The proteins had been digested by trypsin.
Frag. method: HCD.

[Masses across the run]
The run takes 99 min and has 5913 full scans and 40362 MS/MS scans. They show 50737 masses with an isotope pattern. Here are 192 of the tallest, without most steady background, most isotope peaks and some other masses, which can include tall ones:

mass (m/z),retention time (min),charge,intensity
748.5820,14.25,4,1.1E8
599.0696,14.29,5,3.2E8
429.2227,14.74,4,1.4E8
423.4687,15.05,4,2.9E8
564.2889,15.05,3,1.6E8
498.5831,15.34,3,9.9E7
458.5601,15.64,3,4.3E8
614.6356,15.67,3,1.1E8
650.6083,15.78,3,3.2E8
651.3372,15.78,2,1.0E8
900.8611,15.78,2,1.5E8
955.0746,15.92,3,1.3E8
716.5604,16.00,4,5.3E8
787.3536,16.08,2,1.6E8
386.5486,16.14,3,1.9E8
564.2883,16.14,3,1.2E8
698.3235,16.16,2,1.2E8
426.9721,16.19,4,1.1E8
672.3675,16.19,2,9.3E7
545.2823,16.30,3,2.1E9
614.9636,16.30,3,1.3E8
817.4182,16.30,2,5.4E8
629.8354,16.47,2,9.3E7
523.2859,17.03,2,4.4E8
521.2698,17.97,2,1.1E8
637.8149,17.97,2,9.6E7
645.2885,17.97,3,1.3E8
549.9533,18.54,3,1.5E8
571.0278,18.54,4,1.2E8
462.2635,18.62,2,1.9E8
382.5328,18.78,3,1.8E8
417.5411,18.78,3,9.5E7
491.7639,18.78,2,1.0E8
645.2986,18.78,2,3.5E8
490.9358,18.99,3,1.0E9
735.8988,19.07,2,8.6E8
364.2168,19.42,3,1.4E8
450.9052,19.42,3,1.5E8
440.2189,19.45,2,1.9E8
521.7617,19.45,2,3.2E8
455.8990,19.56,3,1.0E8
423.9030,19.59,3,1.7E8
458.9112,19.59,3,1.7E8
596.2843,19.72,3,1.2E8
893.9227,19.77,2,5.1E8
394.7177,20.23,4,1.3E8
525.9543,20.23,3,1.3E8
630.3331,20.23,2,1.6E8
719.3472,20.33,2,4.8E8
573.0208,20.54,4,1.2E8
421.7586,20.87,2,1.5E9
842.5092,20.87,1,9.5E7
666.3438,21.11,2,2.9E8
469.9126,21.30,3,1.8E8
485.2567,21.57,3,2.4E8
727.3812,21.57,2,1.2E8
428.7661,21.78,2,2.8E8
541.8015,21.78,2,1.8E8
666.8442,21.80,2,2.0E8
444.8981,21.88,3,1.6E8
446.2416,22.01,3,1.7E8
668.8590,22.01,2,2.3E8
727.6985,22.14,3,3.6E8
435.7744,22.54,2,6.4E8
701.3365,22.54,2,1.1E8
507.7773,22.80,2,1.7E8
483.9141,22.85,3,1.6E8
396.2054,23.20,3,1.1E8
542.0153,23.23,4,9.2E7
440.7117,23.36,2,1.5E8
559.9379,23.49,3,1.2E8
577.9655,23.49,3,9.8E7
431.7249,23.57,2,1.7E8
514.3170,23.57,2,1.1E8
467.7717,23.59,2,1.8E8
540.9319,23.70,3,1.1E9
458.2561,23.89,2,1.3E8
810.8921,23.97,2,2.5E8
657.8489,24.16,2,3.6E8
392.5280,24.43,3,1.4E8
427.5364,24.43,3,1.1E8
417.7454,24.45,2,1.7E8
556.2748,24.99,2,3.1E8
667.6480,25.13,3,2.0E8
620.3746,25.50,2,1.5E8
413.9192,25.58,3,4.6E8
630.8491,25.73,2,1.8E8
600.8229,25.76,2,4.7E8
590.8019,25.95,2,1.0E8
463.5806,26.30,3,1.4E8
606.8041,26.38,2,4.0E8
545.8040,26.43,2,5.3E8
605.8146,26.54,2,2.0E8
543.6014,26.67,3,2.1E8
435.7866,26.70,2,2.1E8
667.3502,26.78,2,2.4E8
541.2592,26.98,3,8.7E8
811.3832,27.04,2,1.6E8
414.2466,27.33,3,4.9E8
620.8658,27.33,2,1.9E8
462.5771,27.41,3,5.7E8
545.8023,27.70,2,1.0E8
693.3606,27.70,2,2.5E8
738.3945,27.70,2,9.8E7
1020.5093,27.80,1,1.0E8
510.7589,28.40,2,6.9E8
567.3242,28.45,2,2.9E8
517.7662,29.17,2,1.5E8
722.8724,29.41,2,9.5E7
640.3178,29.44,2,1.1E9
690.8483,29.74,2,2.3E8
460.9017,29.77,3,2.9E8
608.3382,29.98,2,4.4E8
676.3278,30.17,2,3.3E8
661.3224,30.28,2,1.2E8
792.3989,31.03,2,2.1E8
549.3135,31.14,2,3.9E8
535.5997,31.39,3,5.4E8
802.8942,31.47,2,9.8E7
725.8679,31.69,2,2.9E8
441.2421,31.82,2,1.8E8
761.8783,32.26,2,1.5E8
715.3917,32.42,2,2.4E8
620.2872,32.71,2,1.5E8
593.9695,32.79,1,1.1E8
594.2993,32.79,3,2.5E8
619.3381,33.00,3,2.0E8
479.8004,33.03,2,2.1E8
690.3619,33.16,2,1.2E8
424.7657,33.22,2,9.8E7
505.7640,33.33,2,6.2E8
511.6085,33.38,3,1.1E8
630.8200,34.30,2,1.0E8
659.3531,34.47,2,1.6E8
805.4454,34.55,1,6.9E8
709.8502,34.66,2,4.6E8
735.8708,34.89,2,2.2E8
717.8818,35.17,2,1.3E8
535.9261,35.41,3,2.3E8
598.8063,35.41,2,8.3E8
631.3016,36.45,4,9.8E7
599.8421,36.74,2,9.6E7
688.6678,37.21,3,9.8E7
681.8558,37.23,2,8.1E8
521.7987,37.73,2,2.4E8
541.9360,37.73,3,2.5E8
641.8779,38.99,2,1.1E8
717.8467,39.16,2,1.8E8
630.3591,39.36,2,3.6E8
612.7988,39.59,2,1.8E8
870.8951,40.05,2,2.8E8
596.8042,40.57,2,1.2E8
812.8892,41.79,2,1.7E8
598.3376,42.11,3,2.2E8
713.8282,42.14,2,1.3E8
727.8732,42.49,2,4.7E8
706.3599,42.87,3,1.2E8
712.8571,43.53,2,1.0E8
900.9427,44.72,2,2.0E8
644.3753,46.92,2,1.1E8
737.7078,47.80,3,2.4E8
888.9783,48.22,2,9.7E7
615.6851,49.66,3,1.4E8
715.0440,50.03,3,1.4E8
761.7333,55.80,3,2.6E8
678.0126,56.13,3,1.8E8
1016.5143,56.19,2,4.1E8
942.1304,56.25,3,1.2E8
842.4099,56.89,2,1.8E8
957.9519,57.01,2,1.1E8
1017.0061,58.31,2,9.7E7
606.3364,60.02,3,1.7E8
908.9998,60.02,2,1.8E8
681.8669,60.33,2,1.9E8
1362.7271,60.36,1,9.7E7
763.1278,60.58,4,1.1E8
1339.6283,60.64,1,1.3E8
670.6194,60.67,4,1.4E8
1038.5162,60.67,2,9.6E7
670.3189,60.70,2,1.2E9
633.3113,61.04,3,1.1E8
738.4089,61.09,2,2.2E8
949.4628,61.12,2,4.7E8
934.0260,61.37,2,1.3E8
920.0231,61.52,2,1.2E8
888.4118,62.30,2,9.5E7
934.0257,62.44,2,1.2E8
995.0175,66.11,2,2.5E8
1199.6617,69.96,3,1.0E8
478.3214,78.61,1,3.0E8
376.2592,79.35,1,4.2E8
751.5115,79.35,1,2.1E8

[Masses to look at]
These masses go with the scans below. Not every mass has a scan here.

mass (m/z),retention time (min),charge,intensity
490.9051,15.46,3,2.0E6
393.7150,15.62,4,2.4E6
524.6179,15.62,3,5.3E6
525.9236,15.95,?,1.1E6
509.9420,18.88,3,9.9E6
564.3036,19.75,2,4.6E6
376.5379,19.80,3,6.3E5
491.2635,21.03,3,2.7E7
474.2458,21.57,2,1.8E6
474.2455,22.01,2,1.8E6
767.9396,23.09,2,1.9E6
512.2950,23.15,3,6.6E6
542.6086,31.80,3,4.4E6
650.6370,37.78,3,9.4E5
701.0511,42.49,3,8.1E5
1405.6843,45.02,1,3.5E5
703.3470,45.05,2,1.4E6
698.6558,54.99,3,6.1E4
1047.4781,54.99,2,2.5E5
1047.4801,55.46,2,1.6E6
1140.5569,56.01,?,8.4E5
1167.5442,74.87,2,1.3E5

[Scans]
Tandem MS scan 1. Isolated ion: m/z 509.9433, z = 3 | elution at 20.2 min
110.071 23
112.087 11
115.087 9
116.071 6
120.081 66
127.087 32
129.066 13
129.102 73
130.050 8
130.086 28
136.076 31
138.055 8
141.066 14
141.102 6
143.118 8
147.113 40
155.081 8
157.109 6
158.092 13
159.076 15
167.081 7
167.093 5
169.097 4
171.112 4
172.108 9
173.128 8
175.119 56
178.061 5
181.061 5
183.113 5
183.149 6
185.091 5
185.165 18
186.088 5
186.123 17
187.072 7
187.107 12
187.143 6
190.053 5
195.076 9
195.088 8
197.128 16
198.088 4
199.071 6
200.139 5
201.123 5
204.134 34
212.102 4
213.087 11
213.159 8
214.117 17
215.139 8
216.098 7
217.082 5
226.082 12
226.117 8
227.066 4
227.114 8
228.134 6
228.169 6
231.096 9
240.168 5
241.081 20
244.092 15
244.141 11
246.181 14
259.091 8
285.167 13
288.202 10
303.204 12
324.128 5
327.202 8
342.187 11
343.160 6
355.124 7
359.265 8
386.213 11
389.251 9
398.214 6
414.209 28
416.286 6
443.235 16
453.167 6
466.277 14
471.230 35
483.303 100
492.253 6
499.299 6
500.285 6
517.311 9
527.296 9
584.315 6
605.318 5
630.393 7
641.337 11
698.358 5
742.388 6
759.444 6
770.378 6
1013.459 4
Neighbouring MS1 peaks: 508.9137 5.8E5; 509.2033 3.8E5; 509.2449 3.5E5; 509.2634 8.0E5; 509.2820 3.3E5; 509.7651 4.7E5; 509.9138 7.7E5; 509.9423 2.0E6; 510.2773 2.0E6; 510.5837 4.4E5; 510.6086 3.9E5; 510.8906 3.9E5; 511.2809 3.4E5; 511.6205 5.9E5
What each peak is: y1 +K at 147.113, y2 +V at 246.181, y3 +I at 359.265, b2 +[Carbamidomethyl]-RQ at 342.187, b3 +E at 471.230, b4 +I at 584.315, b5 +N at 698.358, b6(2+) +E at 414.209, y1-H2O at 129.102, y1-NH3 at 130.086, y2-H2O at 228.169, b3-H2O(2+) at 227.114, a3 at 443.235, Imm-R-NH3 at 112.087
Proposed peptide: [Carbamidomethyl]-RQEINEENVIVK, very low, 25% / RQEINEE[Carbamidomethyl]NVIVK, very low, 20% / RQE[Carbamidomethyl]INEENVIVK, very low, 20%

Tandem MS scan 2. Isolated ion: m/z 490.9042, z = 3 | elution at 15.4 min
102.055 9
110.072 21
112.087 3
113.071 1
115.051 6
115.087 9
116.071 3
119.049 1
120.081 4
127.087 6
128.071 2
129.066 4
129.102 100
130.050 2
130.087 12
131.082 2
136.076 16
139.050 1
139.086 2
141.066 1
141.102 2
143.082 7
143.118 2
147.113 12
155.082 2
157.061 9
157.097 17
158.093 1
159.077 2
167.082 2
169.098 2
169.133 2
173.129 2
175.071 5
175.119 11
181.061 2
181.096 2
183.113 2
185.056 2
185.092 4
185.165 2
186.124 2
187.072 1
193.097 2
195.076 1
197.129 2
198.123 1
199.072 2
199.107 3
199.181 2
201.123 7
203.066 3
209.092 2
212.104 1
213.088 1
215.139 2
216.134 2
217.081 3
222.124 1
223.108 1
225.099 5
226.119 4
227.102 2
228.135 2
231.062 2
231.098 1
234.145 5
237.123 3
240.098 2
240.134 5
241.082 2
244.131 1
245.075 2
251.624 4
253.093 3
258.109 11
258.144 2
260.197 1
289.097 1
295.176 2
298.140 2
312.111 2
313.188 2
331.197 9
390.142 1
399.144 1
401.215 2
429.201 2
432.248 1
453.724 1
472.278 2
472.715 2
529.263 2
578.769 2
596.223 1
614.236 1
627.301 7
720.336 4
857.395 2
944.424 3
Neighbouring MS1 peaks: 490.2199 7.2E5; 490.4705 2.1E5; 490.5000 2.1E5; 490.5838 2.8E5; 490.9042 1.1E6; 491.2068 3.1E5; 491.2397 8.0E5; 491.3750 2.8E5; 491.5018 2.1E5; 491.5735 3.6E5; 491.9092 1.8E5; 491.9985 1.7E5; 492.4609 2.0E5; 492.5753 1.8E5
What each peak is: y1 +K at 147.113, y2 +S at 234.145, y3 +P at 331.197, y4 +T at 432.248, y6 +C[Propionamide]N at 720.336, y7 +H at 857.395, y7(2+) at 429.201, y8 +S at 944.424, y8(2+) at 472.715, y9(2+) +I at 529.263, b2 +GV at 157.097, b3 +A at 228.135, y1-NH3 at 130.087, y2-H2O at 216.134, y3-H2O at 313.188, b2-H2O at 139.086, a2 at 129.102, AA-CO internal at 115.087, AA internal at 143.082, AD-CO internal at 159.077, PS-H2O internal at 167.082, IS-CO internal at 173.129, TP-H2O internal at 181.096, IS-H2O internal at 183.113, PS internal at 185.092, AD internal at 187.072, TP internal at 199.107, IS internal at 201.123, SH internal at 225.099, AAD internal at 258.109, C[Propionamide]N internal at 289.097, HC[Propionamide] internal at 312.111, C[Propionamide]NT internal at 390.142, SHC[Propionamide] internal at 399.144, Imm-H at 110.072
Proposed peptide: GVAADISHC[Propionamide]NTPSK, moderate, 75%

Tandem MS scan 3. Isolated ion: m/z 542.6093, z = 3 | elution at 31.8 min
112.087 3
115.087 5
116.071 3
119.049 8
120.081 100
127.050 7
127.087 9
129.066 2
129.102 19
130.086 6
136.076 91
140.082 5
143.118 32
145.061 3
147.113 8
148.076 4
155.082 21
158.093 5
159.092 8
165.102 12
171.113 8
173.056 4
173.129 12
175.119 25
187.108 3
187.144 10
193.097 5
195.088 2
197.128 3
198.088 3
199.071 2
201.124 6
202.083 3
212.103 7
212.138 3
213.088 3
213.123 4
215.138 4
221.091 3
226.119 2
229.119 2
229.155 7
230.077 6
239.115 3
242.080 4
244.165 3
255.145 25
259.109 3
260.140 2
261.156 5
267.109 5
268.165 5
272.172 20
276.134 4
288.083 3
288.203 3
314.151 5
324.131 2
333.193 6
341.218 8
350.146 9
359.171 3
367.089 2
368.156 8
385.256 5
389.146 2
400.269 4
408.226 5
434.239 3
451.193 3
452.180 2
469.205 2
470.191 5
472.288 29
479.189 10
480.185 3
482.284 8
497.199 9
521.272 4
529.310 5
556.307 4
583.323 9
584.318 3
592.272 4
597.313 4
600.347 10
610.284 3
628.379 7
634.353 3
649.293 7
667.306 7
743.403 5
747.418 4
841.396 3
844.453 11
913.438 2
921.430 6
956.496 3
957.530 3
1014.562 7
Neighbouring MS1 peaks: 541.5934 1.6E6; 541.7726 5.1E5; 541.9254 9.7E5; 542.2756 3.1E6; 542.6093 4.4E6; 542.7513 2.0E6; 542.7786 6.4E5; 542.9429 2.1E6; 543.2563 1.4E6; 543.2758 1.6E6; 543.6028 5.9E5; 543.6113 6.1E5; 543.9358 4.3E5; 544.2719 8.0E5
What each peak is: y1 +R at 175.119, y2 +P at 272.172, y3 +K at 400.269, y4 +E at 529.310, y5 +V at 628.379, y6 +D at 743.403, y7 +T at 844.453, y8 +L at 957.530, y9 +G at 1014.562, y10(2+) +P at 556.307, b2 +GD at 173.056, y1-NH3 at 158.093, y2-NH3 at 255.145, b5-H2O at 497.199, a2 at 145.061, Imm-R-NH3 at 112.087
Proposed peptide: GDNDLPGLTDVEKPR, very high, 99%
Probably co-isolated: YGDDLSTWK/2 at m/z 542.75, with y1 at 147.113, b2 at 221.091, y2 at 333.193, y3 at 434.239, y4 at 521.272, y5 at 634.353, y8 at 921.430

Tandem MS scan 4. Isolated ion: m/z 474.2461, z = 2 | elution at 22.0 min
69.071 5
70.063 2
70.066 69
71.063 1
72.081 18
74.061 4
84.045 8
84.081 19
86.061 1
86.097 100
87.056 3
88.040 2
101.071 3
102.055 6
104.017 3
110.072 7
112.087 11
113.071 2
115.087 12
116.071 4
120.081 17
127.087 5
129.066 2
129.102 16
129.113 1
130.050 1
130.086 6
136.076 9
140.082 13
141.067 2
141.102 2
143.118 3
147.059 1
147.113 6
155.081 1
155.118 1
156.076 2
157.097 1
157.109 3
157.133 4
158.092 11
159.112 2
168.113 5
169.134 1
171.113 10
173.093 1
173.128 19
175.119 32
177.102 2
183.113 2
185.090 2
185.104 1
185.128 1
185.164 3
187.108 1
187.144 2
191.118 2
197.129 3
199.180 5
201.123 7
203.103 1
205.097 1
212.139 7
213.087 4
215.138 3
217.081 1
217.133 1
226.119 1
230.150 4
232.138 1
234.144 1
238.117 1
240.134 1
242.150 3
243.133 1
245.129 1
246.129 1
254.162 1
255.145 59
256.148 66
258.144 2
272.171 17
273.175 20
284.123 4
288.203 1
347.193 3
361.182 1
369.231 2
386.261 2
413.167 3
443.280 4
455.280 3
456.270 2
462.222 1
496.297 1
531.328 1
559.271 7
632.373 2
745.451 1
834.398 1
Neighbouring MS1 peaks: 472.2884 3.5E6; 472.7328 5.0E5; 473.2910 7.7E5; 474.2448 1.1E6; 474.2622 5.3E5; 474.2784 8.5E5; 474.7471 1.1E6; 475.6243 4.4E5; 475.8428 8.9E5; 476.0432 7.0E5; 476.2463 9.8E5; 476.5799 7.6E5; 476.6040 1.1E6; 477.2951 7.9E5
What each peak is: y1 +K at 147.113, y3 +AE at 347.193, y4 +D at 462.222, y5 +P at 559.271, y8 +GAF at 834.398, b2 +IG at 171.113, b3 +A at 242.150, y1-H2O at 129.102, y1-NH3 at 130.086, y2-H2O at 258.144, a2 at 143.118, PDA internal at 284.123, PDAE internal at 413.167, Imm-P at 70.066, Imm-E-H2O at 84.045, Imm-K-NH3 at 84.081, Imm-L/I at 86.097, Imm-D at 88.040, Imm-E at 102.055, Imm-F at 120.081
Proposed peptide: IGAFPDAEK, very high, 99%

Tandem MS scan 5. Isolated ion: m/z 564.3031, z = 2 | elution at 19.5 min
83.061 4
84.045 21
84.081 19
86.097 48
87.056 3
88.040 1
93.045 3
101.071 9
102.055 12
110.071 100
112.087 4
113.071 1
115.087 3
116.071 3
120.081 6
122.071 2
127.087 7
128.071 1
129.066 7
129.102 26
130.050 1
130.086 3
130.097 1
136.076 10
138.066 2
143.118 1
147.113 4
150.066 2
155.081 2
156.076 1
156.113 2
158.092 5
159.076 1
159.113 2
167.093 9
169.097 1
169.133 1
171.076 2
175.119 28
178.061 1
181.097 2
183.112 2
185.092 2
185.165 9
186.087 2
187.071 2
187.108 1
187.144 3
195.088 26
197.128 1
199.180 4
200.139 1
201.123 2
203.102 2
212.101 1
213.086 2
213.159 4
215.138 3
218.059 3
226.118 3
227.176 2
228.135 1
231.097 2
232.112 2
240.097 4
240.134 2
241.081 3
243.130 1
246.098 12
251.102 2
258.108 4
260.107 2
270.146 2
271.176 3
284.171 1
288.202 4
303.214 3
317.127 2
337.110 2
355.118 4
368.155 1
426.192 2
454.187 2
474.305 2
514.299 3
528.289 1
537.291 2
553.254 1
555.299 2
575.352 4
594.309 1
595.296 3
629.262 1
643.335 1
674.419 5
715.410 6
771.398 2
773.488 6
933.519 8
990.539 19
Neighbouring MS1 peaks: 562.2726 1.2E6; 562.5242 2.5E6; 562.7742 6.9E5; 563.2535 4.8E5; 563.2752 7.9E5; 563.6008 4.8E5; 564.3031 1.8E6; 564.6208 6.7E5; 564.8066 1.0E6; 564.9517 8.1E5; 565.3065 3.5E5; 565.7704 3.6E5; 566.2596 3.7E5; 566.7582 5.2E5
What each peak is: y1 +R at 175.119, y2 +L at 288.202, y4 +SV at 474.305, y5 +T at 575.352, y6 +V at 674.419, y7 +V at 773.488, y8 +C[Carbamidomethyl] at 933.519, y9 +G at 990.539, b2 +HG at 195.088, b3 +C[Carbamidomethyl] at 355.118, b4 +V at 454.187, b5 +V at 553.254, y1-NH3 at 158.092, y2-NH3 at 271.176, b3-H2O at 337.110, a2 at 167.093, a4 at 426.192, prec-H2O(2+) at 555.299, SV-CO internal at 159.113, SV-H2O internal at 169.097, VT-H2O internal at 183.112, VL-CO internal at 185.165, SV internal at 187.108, VT internal at 201.123, VL internal at 213.159, GC[Carbamidomethyl] internal at 218.059, C[Carbamidomethyl]V-CO internal at 232.112, C[Carbamidomethyl]V internal at 260.107, GC[Carbamidomethyl]V internal at 317.127, Imm-L/I at 86.097, Imm-H at 110.071, Imm-R-NH3 at 112.087
Proposed peptide: HGC[Carbamidomethyl]VVTSVLR, very high, 99%

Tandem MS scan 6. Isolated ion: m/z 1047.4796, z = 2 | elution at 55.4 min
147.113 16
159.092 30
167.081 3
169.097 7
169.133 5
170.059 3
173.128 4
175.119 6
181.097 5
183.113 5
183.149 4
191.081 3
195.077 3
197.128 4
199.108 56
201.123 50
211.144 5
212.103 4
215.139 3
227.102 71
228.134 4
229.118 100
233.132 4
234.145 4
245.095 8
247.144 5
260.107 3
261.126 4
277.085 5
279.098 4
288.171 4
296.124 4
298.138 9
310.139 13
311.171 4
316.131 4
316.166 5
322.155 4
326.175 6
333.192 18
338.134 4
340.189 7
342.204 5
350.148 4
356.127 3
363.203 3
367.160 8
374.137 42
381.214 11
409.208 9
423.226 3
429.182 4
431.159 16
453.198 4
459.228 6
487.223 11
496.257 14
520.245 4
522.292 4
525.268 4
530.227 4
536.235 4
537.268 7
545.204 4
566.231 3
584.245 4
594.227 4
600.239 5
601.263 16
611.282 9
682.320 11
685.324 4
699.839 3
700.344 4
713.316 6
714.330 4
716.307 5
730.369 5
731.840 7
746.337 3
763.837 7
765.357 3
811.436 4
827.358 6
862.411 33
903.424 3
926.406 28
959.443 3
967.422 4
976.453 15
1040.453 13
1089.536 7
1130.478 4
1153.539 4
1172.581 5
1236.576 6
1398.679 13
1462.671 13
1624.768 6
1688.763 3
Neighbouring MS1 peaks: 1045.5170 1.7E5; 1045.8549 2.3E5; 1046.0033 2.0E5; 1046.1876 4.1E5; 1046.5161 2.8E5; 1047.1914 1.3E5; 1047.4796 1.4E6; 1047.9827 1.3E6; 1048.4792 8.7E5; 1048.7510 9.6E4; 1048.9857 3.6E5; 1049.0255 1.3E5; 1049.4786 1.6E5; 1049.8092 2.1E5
What each peak is: y1 +K at 147.113, y2 +W at 333.192, y3 +Y at 496.257, y4 +D at 611.282, y5 +A at 682.320, y7 +PM[Oxidation] at 926.406, y8 +N at 1040.453, y9 +I at 1153.539, y12(2+) +PEM[Oxidation] at 763.837, b2 +VE at 229.118, b3 +I at 342.204, y2-NH3 at 316.166, y6-CH4SO at 765.357, y7-CH4SO at 862.411, y8-CH4SO at 976.453, y9-CH4SO at 1089.536, y10-CH4SO at 1236.576, y12-CH4SO at 1462.671, y12-CH4SO(2+) at 731.840, y14-CH4SO at 1688.763, a2 at 201.123, PM[Oxidation]A internal at 316.131, EIP internal at 340.189, PEM[Oxidation]-H2O internal at 356.127, PEM[Oxidation] internal at 374.137, PM[Oxidation]AD internal at 431.159, PEPE internal at 453.198, PEM[Oxidation]I internal at 487.223, PM[Oxidation]ADY internal at 594.227, PEM[Oxidation]IN internal at 601.263, PEPEM[Oxidation]I internal at 713.316, Imm-W at 159.092
Proposed peptide: VEIPEPEM[Oxidation]INPM[Oxidation]ADYWK, very high, 99%

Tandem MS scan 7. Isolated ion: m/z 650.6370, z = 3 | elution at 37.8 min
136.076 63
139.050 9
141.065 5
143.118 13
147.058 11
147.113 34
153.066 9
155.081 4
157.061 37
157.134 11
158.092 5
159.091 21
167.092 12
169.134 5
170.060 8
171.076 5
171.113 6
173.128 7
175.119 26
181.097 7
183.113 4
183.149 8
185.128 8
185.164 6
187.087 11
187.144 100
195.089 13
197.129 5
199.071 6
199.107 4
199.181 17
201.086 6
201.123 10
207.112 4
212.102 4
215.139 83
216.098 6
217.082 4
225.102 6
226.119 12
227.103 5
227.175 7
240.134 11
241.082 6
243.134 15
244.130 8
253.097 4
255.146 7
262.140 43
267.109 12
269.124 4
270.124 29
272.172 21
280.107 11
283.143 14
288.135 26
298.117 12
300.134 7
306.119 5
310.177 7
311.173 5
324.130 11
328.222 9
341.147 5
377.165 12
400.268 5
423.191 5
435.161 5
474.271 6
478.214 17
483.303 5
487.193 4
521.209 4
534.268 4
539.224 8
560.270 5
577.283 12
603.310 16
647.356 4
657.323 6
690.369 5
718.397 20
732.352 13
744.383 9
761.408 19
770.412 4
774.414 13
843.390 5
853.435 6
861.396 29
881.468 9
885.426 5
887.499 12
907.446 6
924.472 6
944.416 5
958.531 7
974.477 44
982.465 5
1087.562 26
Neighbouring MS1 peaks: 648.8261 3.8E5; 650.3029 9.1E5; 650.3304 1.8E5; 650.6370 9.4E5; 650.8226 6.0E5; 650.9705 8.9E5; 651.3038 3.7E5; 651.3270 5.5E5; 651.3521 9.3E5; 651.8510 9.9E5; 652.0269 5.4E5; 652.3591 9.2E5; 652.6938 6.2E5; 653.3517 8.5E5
What each peak is: y1 +K at 147.113, y2 +D at 262.140, y3 +D at 377.165, y4 +T at 478.214, y5 +V at 577.283, y6 +I at 690.369, y7 +Y at 853.435, y8 +E at 982.465, y9(2+) +H at 560.270, y2-H2O at 244.130, b2-H2O at 298.117, a2 at 288.135, GHE-H2O internal at 306.119, GHE internal at 324.130, GHEY internal at 487.193, Imm-Y at 136.076, Imm-W at 159.091
Proposed peptide: EWLESQGHEYIVTDDK picked at isotope +1, very high, 99%

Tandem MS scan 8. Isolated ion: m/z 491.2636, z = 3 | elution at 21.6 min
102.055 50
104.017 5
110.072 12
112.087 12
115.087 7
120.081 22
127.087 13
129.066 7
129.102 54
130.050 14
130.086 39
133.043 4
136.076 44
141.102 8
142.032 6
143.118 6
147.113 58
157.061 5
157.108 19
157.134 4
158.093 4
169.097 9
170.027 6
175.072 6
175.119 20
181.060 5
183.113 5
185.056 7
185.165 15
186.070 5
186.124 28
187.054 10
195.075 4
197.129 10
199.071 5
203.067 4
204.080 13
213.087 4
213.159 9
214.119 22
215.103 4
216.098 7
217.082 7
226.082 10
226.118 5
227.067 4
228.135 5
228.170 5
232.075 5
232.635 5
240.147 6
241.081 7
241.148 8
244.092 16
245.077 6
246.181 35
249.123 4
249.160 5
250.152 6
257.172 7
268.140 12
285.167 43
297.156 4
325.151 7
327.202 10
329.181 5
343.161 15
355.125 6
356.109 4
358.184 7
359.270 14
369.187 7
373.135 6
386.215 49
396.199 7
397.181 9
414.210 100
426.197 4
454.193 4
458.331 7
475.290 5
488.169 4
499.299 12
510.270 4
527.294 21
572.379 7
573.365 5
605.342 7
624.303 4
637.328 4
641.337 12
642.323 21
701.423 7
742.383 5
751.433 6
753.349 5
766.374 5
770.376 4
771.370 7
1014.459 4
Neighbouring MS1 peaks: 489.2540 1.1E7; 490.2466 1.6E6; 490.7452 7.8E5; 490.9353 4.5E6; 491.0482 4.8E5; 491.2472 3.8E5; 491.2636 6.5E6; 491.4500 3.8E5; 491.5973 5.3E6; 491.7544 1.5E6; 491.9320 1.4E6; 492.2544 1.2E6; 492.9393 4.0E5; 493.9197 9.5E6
What each peak is: y1 +K at 147.113, y2 +V at 246.181, y3 +I at 359.270, y4 +V at 458.331, y5 +N at 572.379, y6 +E at 701.423, b2 +RQ at 285.167, b3 +E at 414.210, b4 +I at 527.294, b5 +N[Deamidated] at 642.323, b6 +E at 771.370, b8 +EN at 1014.459, y1-H2O at 129.102, y1-NH3 at 130.086, y2-H2O at 228.170, b2-NH3 at 268.140, b3-H2O at 396.199, b3-NH3 at 397.181, b4-NH3 at 510.270, b5-H2O at 624.303, b6-H2O at 753.349, a2 at 257.172, a3 at 386.215, a4 at 499.299, ENV-H2O internal at 325.151, NVI internal at 327.202, ENV internal at 343.161, EEN-H2O internal at 355.125, EEN internal at 373.135, Imm-E at 102.055, Imm-R-NH3 at 112.087
Proposed peptide: RQEIN[Deamidated]EENVIVK, high, 95%

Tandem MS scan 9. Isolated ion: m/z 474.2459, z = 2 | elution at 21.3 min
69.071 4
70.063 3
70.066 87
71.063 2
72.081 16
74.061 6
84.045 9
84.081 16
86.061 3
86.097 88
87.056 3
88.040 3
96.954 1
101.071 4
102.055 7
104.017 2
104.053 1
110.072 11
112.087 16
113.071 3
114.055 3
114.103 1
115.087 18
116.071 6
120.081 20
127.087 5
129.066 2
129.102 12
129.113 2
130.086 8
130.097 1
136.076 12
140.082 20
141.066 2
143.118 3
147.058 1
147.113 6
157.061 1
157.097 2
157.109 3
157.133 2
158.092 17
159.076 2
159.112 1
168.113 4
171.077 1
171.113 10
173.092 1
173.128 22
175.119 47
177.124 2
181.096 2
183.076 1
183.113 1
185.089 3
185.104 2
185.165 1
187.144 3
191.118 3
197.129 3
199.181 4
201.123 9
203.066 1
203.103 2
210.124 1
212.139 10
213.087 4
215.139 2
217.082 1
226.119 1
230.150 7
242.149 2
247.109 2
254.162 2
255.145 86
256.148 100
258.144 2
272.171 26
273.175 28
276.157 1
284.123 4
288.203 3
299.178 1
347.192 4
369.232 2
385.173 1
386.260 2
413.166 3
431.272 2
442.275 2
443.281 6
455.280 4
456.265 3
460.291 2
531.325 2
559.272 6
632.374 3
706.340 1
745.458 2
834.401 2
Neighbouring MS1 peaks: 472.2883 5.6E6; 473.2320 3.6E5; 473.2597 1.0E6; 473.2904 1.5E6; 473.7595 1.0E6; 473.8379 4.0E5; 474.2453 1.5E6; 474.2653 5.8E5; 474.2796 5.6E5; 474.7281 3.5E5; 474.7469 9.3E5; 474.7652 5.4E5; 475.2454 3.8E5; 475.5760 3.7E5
Same precursor as scan 4. Shared peaks include scan 4's b2, b3, y1, y3, y5 and y8.
What each peak is: y1 +K at 147.113, y2 +E at 276.157, y3 +A at 347.192, y5 +PD at 559.272, y6 +F at 706.340, y8 +GA at 834.401, b2 +IG at 171.113, b3 +A at 242.149, y1-H2O at 129.102, y1-NH3 at 130.086, y2-H2O at 258.144, a2 at 143.118, PDA internal at 284.123, PDAE internal at 413.166, Imm-P at 70.066, Imm-E-H2O at 84.045, Imm-K-NH3 at 84.081, Imm-L/I at 86.097, Imm-D at 88.040, Imm-E at 102.055, Imm-F at 120.081
Proposed peptide: IGAFPDAEK, very high, 99%

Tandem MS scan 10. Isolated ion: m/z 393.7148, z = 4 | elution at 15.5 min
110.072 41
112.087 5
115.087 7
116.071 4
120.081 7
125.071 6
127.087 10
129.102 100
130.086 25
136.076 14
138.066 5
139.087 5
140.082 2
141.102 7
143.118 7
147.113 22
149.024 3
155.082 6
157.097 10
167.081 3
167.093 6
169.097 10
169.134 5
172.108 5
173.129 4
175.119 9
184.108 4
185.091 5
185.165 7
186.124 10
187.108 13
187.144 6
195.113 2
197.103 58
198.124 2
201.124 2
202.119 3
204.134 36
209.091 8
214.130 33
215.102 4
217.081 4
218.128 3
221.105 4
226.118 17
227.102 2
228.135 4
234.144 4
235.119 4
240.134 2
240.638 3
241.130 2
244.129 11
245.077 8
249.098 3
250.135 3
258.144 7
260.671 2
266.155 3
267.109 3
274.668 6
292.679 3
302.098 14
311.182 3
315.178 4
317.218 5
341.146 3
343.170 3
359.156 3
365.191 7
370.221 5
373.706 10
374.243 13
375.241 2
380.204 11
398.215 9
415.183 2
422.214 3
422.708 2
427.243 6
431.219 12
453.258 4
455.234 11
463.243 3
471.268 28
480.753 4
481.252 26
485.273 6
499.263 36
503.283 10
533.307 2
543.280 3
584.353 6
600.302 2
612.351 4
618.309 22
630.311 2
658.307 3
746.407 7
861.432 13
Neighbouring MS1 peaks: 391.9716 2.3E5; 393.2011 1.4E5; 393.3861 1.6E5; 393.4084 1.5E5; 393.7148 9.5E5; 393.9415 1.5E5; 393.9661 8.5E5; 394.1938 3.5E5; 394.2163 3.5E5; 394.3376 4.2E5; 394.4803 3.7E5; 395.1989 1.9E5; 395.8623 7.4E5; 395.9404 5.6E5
What each peak is: y1 +K at 147.113, y2 +G at 204.134, y3 +L at 317.218, y4 +G at 374.243, y5 +E at 503.283, y6 +D at 618.309, y7 +K at 746.407, y7(2+) at 373.706, y8 +D at 861.432, y8(2+) at 431.219, y9(2+) +V at 480.753, b2 +GR at 214.130, b3 +P at 311.182, b4 +S at 398.215, b5 +T at 499.263, b5(2+) at 250.135, b6 +I at 612.351, y1-H2O at 129.102, y1-NH3 at 130.086, y2-H2O at 186.124, y2-NH3 at 187.108, y5-H2O at 485.273, y6-H2O at 600.302, y7-NH3(2+) at 365.191, y8-H2O(2+) at 422.214, y8-NH3(2+) at 422.708, b2-NH3 at 197.103, b4-H2O at 380.204, b5-H2O at 481.252, b5-H2O(2+) at 241.130, a4 at 370.221, a5 at 471.268, a6 at 584.353, PS-CO internal at 157.097, PS-H2O internal at 167.081, PS internal at 185.091, VD internal at 215.102, DE-CO internal at 217.081, GLG internal at 228.135, DK internal at 244.129, DE internal at 245.077, DEG internal at 302.098, DKD internal at 359.156, DEGL internal at 415.183, Imm-R-NH3 at 112.087
Proposed peptide: GRPSTIVDKDEGLGK, very high, 99%

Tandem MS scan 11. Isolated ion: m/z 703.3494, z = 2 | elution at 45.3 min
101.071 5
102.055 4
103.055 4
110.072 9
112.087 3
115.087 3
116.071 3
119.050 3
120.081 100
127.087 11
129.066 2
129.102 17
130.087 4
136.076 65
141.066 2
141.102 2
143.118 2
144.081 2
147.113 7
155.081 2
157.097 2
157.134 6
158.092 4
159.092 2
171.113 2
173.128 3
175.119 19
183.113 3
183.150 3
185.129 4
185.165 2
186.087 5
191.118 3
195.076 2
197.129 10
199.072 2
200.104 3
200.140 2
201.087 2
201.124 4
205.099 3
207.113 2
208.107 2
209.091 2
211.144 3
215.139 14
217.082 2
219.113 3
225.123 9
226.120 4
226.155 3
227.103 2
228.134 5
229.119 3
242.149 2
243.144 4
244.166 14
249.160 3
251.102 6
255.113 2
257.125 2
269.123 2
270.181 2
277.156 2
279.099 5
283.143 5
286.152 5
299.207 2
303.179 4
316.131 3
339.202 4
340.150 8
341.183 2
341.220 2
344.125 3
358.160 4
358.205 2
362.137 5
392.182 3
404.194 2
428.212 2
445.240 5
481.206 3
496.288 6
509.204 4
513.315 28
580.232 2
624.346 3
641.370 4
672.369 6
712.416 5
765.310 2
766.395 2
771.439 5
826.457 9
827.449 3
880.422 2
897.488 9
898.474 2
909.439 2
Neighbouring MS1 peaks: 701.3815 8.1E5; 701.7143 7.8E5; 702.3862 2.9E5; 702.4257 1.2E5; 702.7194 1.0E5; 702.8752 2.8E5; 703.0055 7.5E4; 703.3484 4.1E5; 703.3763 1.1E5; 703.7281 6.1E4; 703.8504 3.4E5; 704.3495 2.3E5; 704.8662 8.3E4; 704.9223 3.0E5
What each peak is: y1 +R at 175.119, y2 +Q at 303.179, y4 +PL at 513.315, y5 +Q at 641.370, y6 +A at 712.416, y7 +N at 826.457, y8 +A at 897.488, b2 +[Gln->pyro-Glu]-QS at 199.072, b3 +Y at 362.137, b4 +F at 509.204, b5 +A at 580.232, b7 +NA at 765.310, y1-NH3 at 158.092, y2-NH3 at 286.152, y4-NH3 at 496.288, y5-NH3 at 624.346, b3-H2O at 344.125, a4 at 481.206, PL-CO internal at 183.150, AN internal at 186.087, FA-CO internal at 191.118, AQ internal at 200.104, PL internal at 211.144, FA internal at 219.113, QP internal at 226.120, LQ internal at 242.149, SY internal at 251.102, ANA internal at 257.125, QPL internal at 339.202, FANA internal at 404.194, Imm-Q at 101.071, Imm-R-NH3 at 112.087, Imm-F at 120.081, Imm-Y at 136.076
Proposed peptide: [Gln->pyro-Glu]-QSYFANAQPLQR, very high, 99%
Probably co-isolated: ELDYLVGAVSNPK/2 at m/z 702.87, with y1 at 147.113, y2 at 244.166, b3 at 358.160, y4 at 445.240, y7 at 672.369, y8 at 771.439

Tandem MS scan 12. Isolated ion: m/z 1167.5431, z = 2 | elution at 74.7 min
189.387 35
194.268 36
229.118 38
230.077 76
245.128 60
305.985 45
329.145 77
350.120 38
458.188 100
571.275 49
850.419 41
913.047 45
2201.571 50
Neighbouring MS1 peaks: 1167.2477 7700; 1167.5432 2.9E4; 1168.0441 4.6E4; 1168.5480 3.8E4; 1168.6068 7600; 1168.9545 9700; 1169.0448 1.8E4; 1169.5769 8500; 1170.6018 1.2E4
What each peak is: b2 +ND at 230.077, b3 +V at 329.145, b4 +E at 458.188, b5 +L at 571.275, VE internal at 229.118, PF internal at 245.128
Proposed peptide: NDVELVAINDPFITTDYMTY, low, 60%

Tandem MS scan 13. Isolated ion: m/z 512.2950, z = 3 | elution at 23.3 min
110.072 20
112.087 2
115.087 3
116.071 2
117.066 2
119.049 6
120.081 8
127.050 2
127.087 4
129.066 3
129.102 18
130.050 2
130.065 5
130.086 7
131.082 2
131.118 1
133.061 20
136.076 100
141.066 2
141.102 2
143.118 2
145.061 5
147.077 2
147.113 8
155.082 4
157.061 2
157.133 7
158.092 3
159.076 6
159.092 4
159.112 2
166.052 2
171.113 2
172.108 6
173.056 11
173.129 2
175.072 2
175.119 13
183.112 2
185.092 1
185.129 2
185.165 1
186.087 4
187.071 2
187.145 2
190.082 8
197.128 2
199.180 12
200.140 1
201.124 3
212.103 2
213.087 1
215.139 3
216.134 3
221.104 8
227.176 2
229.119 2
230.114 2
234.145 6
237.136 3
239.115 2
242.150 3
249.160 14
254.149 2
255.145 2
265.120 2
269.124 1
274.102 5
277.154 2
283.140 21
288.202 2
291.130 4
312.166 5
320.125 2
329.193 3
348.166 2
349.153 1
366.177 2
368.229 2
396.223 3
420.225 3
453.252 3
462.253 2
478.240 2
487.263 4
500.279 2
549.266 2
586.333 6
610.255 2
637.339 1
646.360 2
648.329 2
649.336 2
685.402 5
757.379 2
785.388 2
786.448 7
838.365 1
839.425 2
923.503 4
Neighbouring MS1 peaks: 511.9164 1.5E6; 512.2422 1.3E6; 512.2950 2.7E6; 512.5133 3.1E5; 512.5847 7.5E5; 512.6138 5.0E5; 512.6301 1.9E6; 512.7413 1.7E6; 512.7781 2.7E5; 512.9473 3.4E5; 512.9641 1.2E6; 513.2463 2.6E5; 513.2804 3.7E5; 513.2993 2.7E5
What each peak is: y1 +R at 175.119, y3 +PG at 329.193, y5 +GT at 487.263, y6 +V at 586.333, y7 +V at 685.402, y8 +T at 786.448, y9 +H at 923.503, y9(2+) at 462.253, b2 +IL at 227.176, y1-NH3 at 158.092, y3-NH3 at 312.166, y9-H2O(2+) at 453.252, a2 at 199.180, Imm-H at 110.072, Imm-R-NH3 at 112.087
Proposed peptide: ILQTGVHTVVGTPGR, high, 95%

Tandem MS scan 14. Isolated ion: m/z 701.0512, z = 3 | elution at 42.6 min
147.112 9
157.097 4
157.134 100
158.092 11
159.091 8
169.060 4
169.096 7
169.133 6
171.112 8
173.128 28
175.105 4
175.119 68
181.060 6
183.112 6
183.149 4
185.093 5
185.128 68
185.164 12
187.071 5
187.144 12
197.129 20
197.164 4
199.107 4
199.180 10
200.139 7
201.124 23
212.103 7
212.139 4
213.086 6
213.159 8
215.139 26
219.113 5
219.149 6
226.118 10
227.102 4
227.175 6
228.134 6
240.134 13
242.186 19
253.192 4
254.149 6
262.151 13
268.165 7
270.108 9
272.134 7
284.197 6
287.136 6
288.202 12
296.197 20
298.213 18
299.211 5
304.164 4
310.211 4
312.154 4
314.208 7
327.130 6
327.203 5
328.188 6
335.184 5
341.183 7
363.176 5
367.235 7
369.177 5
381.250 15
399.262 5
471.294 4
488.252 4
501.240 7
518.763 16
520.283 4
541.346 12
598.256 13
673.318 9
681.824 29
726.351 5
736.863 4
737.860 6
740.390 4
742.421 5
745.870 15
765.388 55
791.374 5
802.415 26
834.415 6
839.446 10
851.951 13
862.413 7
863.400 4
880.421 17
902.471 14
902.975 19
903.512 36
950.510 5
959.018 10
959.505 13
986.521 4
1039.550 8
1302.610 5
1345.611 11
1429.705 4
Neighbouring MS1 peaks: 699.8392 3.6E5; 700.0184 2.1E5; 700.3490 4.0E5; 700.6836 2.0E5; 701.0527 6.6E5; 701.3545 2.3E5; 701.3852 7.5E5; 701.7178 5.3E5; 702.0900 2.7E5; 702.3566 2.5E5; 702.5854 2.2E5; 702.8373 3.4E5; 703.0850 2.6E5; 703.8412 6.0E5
What each peak is: y1 +R at 175.119, y2 +E at 304.164, y6 at 765.388, y7 +D at 880.421, y8(2+) +R at 518.763, y11(2+) +PND at 681.824, y12(2+) +K at 745.870, y13(2+) +L at 802.415, y14(2+) +V at 851.951, y15(2+) +T at 902.471, y16(2+) +L at 959.018, b2 +AI at 185.128, b3 +L at 298.213, b4 +T at 399.262, y1-NH3 at 158.092, y2-NH3 at 287.136, y7-H2O at 862.413, y7-NH3 at 863.400, y11-NH3 at 1345.611, y11-NH3(2+) at 673.318, y12-H2O(2+) at 736.863, y16-NH3(2+) at 950.510, b4-H2O at 381.250, a2 at 157.134, TV-CO internal at 173.128, TV-H2O internal at 183.112, VL-CO internal at 185.164, LT-CO internal at 187.144, LT-H2O internal at 197.129, IL-CO internal at 199.180, NL-CO internal at 200.139, TV internal at 201.124, PN internal at 212.103, VL internal at 213.159, LT internal at 215.139, IL internal at 227.175, NL internal at 228.134, LK internal at 242.186, DR internal at 272.134, LTV-H2O internal at 296.197, LTV internal at 314.208, PND internal at 327.130, PNDRD internal at 598.256, y15(2+) 13C at 902.975
Proposed peptide: AILTVLKPNDRDSFNLER, high, 85%

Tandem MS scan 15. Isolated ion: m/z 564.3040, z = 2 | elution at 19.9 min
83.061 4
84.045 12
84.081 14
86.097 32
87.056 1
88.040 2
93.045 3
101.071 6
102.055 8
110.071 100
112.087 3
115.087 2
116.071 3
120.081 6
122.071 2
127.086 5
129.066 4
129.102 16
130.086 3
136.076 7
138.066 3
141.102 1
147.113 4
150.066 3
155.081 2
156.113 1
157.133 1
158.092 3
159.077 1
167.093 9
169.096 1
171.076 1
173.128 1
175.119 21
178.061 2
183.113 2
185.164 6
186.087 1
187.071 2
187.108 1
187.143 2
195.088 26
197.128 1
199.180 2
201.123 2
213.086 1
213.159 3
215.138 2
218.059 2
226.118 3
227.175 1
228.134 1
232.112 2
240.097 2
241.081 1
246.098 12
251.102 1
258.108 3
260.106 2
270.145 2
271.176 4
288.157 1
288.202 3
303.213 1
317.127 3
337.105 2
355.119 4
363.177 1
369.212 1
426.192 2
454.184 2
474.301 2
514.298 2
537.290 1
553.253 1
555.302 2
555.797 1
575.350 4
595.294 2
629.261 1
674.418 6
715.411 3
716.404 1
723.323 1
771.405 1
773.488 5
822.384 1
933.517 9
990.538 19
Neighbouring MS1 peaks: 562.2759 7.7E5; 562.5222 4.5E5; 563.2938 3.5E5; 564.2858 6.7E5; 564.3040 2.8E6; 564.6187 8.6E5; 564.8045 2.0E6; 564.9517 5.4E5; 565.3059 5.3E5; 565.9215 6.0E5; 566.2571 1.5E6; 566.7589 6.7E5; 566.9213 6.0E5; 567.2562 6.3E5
Same precursor as scan 5 and at about the same time. Shared peaks include that scan's y1, y2, y4, y5, y6, y7, y8 and y9.
What each peak is: y1 +R at 175.119, y2 +L at 288.202, y4 +SV at 474.301, y5 +T at 575.350, y6 +V at 674.418, y7 +V at 773.488, y8 +C[Carbamidomethyl] at 933.517, y9 +G at 990.538, b2 +HG at 195.088, b3 +C[Carbamidomethyl] at 355.119, b4 +V at 454.184, b5 +V at 553.253, y1-NH3 at 158.092, y2-NH3 at 271.176, b3-H2O at 337.105, b7-H2O at 723.323, b8-H2O at 822.384, a2 at 167.093, a4 at 426.192, prec-H2O(2+) at 555.302, SV-H2O internal at 169.096, VT-CO internal at 173.128, VT-H2O internal at 183.113, VL-CO internal at 185.164, SV internal at 187.108, VT internal at 201.123, VL internal at 213.159, GC[Carbamidomethyl] internal at 218.059, C[Carbamidomethyl]V-CO internal at 232.112, C[Carbamidomethyl]V internal at 260.106, VTS-H2O internal at 270.145, VTS internal at 288.157, GC[Carbamidomethyl]V internal at 317.127, Imm-L/I at 86.097, Imm-H at 110.071, Imm-R-NH3 at 112.087
Proposed peptide: HGC[Carbamidomethyl]VVTSVLR, very high, 99%

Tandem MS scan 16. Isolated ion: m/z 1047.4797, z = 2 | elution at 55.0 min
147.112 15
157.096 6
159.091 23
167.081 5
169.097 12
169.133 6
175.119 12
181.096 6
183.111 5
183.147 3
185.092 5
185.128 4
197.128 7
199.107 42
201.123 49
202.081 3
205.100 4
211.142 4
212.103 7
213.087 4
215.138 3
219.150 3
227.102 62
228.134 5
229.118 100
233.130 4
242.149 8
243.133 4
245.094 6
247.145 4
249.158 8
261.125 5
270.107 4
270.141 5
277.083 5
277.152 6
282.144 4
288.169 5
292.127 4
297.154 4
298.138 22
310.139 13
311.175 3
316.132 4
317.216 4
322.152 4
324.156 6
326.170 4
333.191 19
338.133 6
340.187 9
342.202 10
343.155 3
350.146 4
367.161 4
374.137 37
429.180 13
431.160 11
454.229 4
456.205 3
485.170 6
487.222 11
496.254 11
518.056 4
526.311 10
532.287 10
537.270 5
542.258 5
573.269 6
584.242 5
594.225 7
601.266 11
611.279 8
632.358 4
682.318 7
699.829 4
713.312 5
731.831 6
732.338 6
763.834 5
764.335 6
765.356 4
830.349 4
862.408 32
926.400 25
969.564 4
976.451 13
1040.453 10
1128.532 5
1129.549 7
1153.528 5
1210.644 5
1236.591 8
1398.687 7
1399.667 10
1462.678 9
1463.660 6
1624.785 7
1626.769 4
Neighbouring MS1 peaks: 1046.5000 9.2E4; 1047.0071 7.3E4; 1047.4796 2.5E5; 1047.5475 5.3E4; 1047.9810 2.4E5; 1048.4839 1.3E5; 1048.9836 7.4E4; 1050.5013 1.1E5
The same precursor as scan 6 and at about the same time. Shared peaks include that scan's y2, y3, y4, y5, y7, y8, y9 and y12(2+).
What each peak is: y1 +K at 147.112, y2 +W at 333.191, y3 +Y at 496.254, y4 +D at 611.279, y5 +A at 682.318, y7 +PM[Oxidation] at 926.400, y8 +N at 1040.453, y9 +I at 1153.528, y12(2+) +PEM[Oxidation] at 763.834, b2 +VE at 229.118, b3 +I at 342.202, y6-CH4SO at 765.356, y7-CH4SO at 862.408, y8-CH4SO at 976.451, y12-CH4SO(2+) at 731.831, a2 at 201.123, PM[Oxidation]A internal at 316.132, PEP internal at 324.156, EIP internal at 340.187, PEM[Oxidation] internal at 374.137, PM[Oxidation]AD internal at 431.160, PEM[Oxidation]I internal at 487.222, PM[Oxidation]ADY internal at 594.225, PEM[Oxidation]IN internal at 601.266, PEPEM[Oxidation]I internal at 713.312, Imm-W at 159.091, y12-CH4SO(2+) 13C at 732.338, y12(2+) 13C at 764.335
Proposed peptide: VEIPEPEM[Oxidation]INPM[Oxidation]ADYWK, very high, 99%

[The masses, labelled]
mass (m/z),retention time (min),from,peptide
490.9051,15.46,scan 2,GVAADISHC[Propionamide]NTPSK (uncertain)
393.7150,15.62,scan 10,GRPSTIVDKDEGLGK
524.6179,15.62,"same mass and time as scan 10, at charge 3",GRPSTIVDKDEGLGK
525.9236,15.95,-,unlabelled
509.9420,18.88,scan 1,[Carbamidomethyl]-RQEINEENVIVK (only a guess)
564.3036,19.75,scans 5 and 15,HGC[Carbamidomethyl]VVTSVLR
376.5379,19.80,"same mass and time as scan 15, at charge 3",HGC[Carbamidomethyl]VVTSVLR
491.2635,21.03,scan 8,RQEIN[Deamidated]EENVIVK
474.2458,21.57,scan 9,IGAFPDAEK
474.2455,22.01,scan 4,IGAFPDAEK
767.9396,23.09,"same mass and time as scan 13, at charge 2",ILQTGVHTVVGTPGR
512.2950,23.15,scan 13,ILQTGVHTVVGTPGR
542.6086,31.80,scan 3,GDNDLPGLTDVEKPR
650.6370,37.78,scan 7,EWLESQGHEYIVTDDK picked at isotope +1
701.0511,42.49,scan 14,AILTVLKPNDRDSFNLER
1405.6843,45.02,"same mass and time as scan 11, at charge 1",[Gln->pyro-Glu]-QSYFANAQPLQR
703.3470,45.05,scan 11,[Gln->pyro-Glu]-QSYFANAQPLQR
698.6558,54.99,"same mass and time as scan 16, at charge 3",VEIPEPEM[Oxidation]INPM[Oxidation]ADYWK
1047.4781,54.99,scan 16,VEIPEPEM[Oxidation]INPM[Oxidation]ADYWK
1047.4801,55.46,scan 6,VEIPEPEM[Oxidation]INPM[Oxidation]ADYWK
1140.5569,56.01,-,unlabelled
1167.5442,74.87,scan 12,NDVELVAINDPFITTDYMTY (uncertain)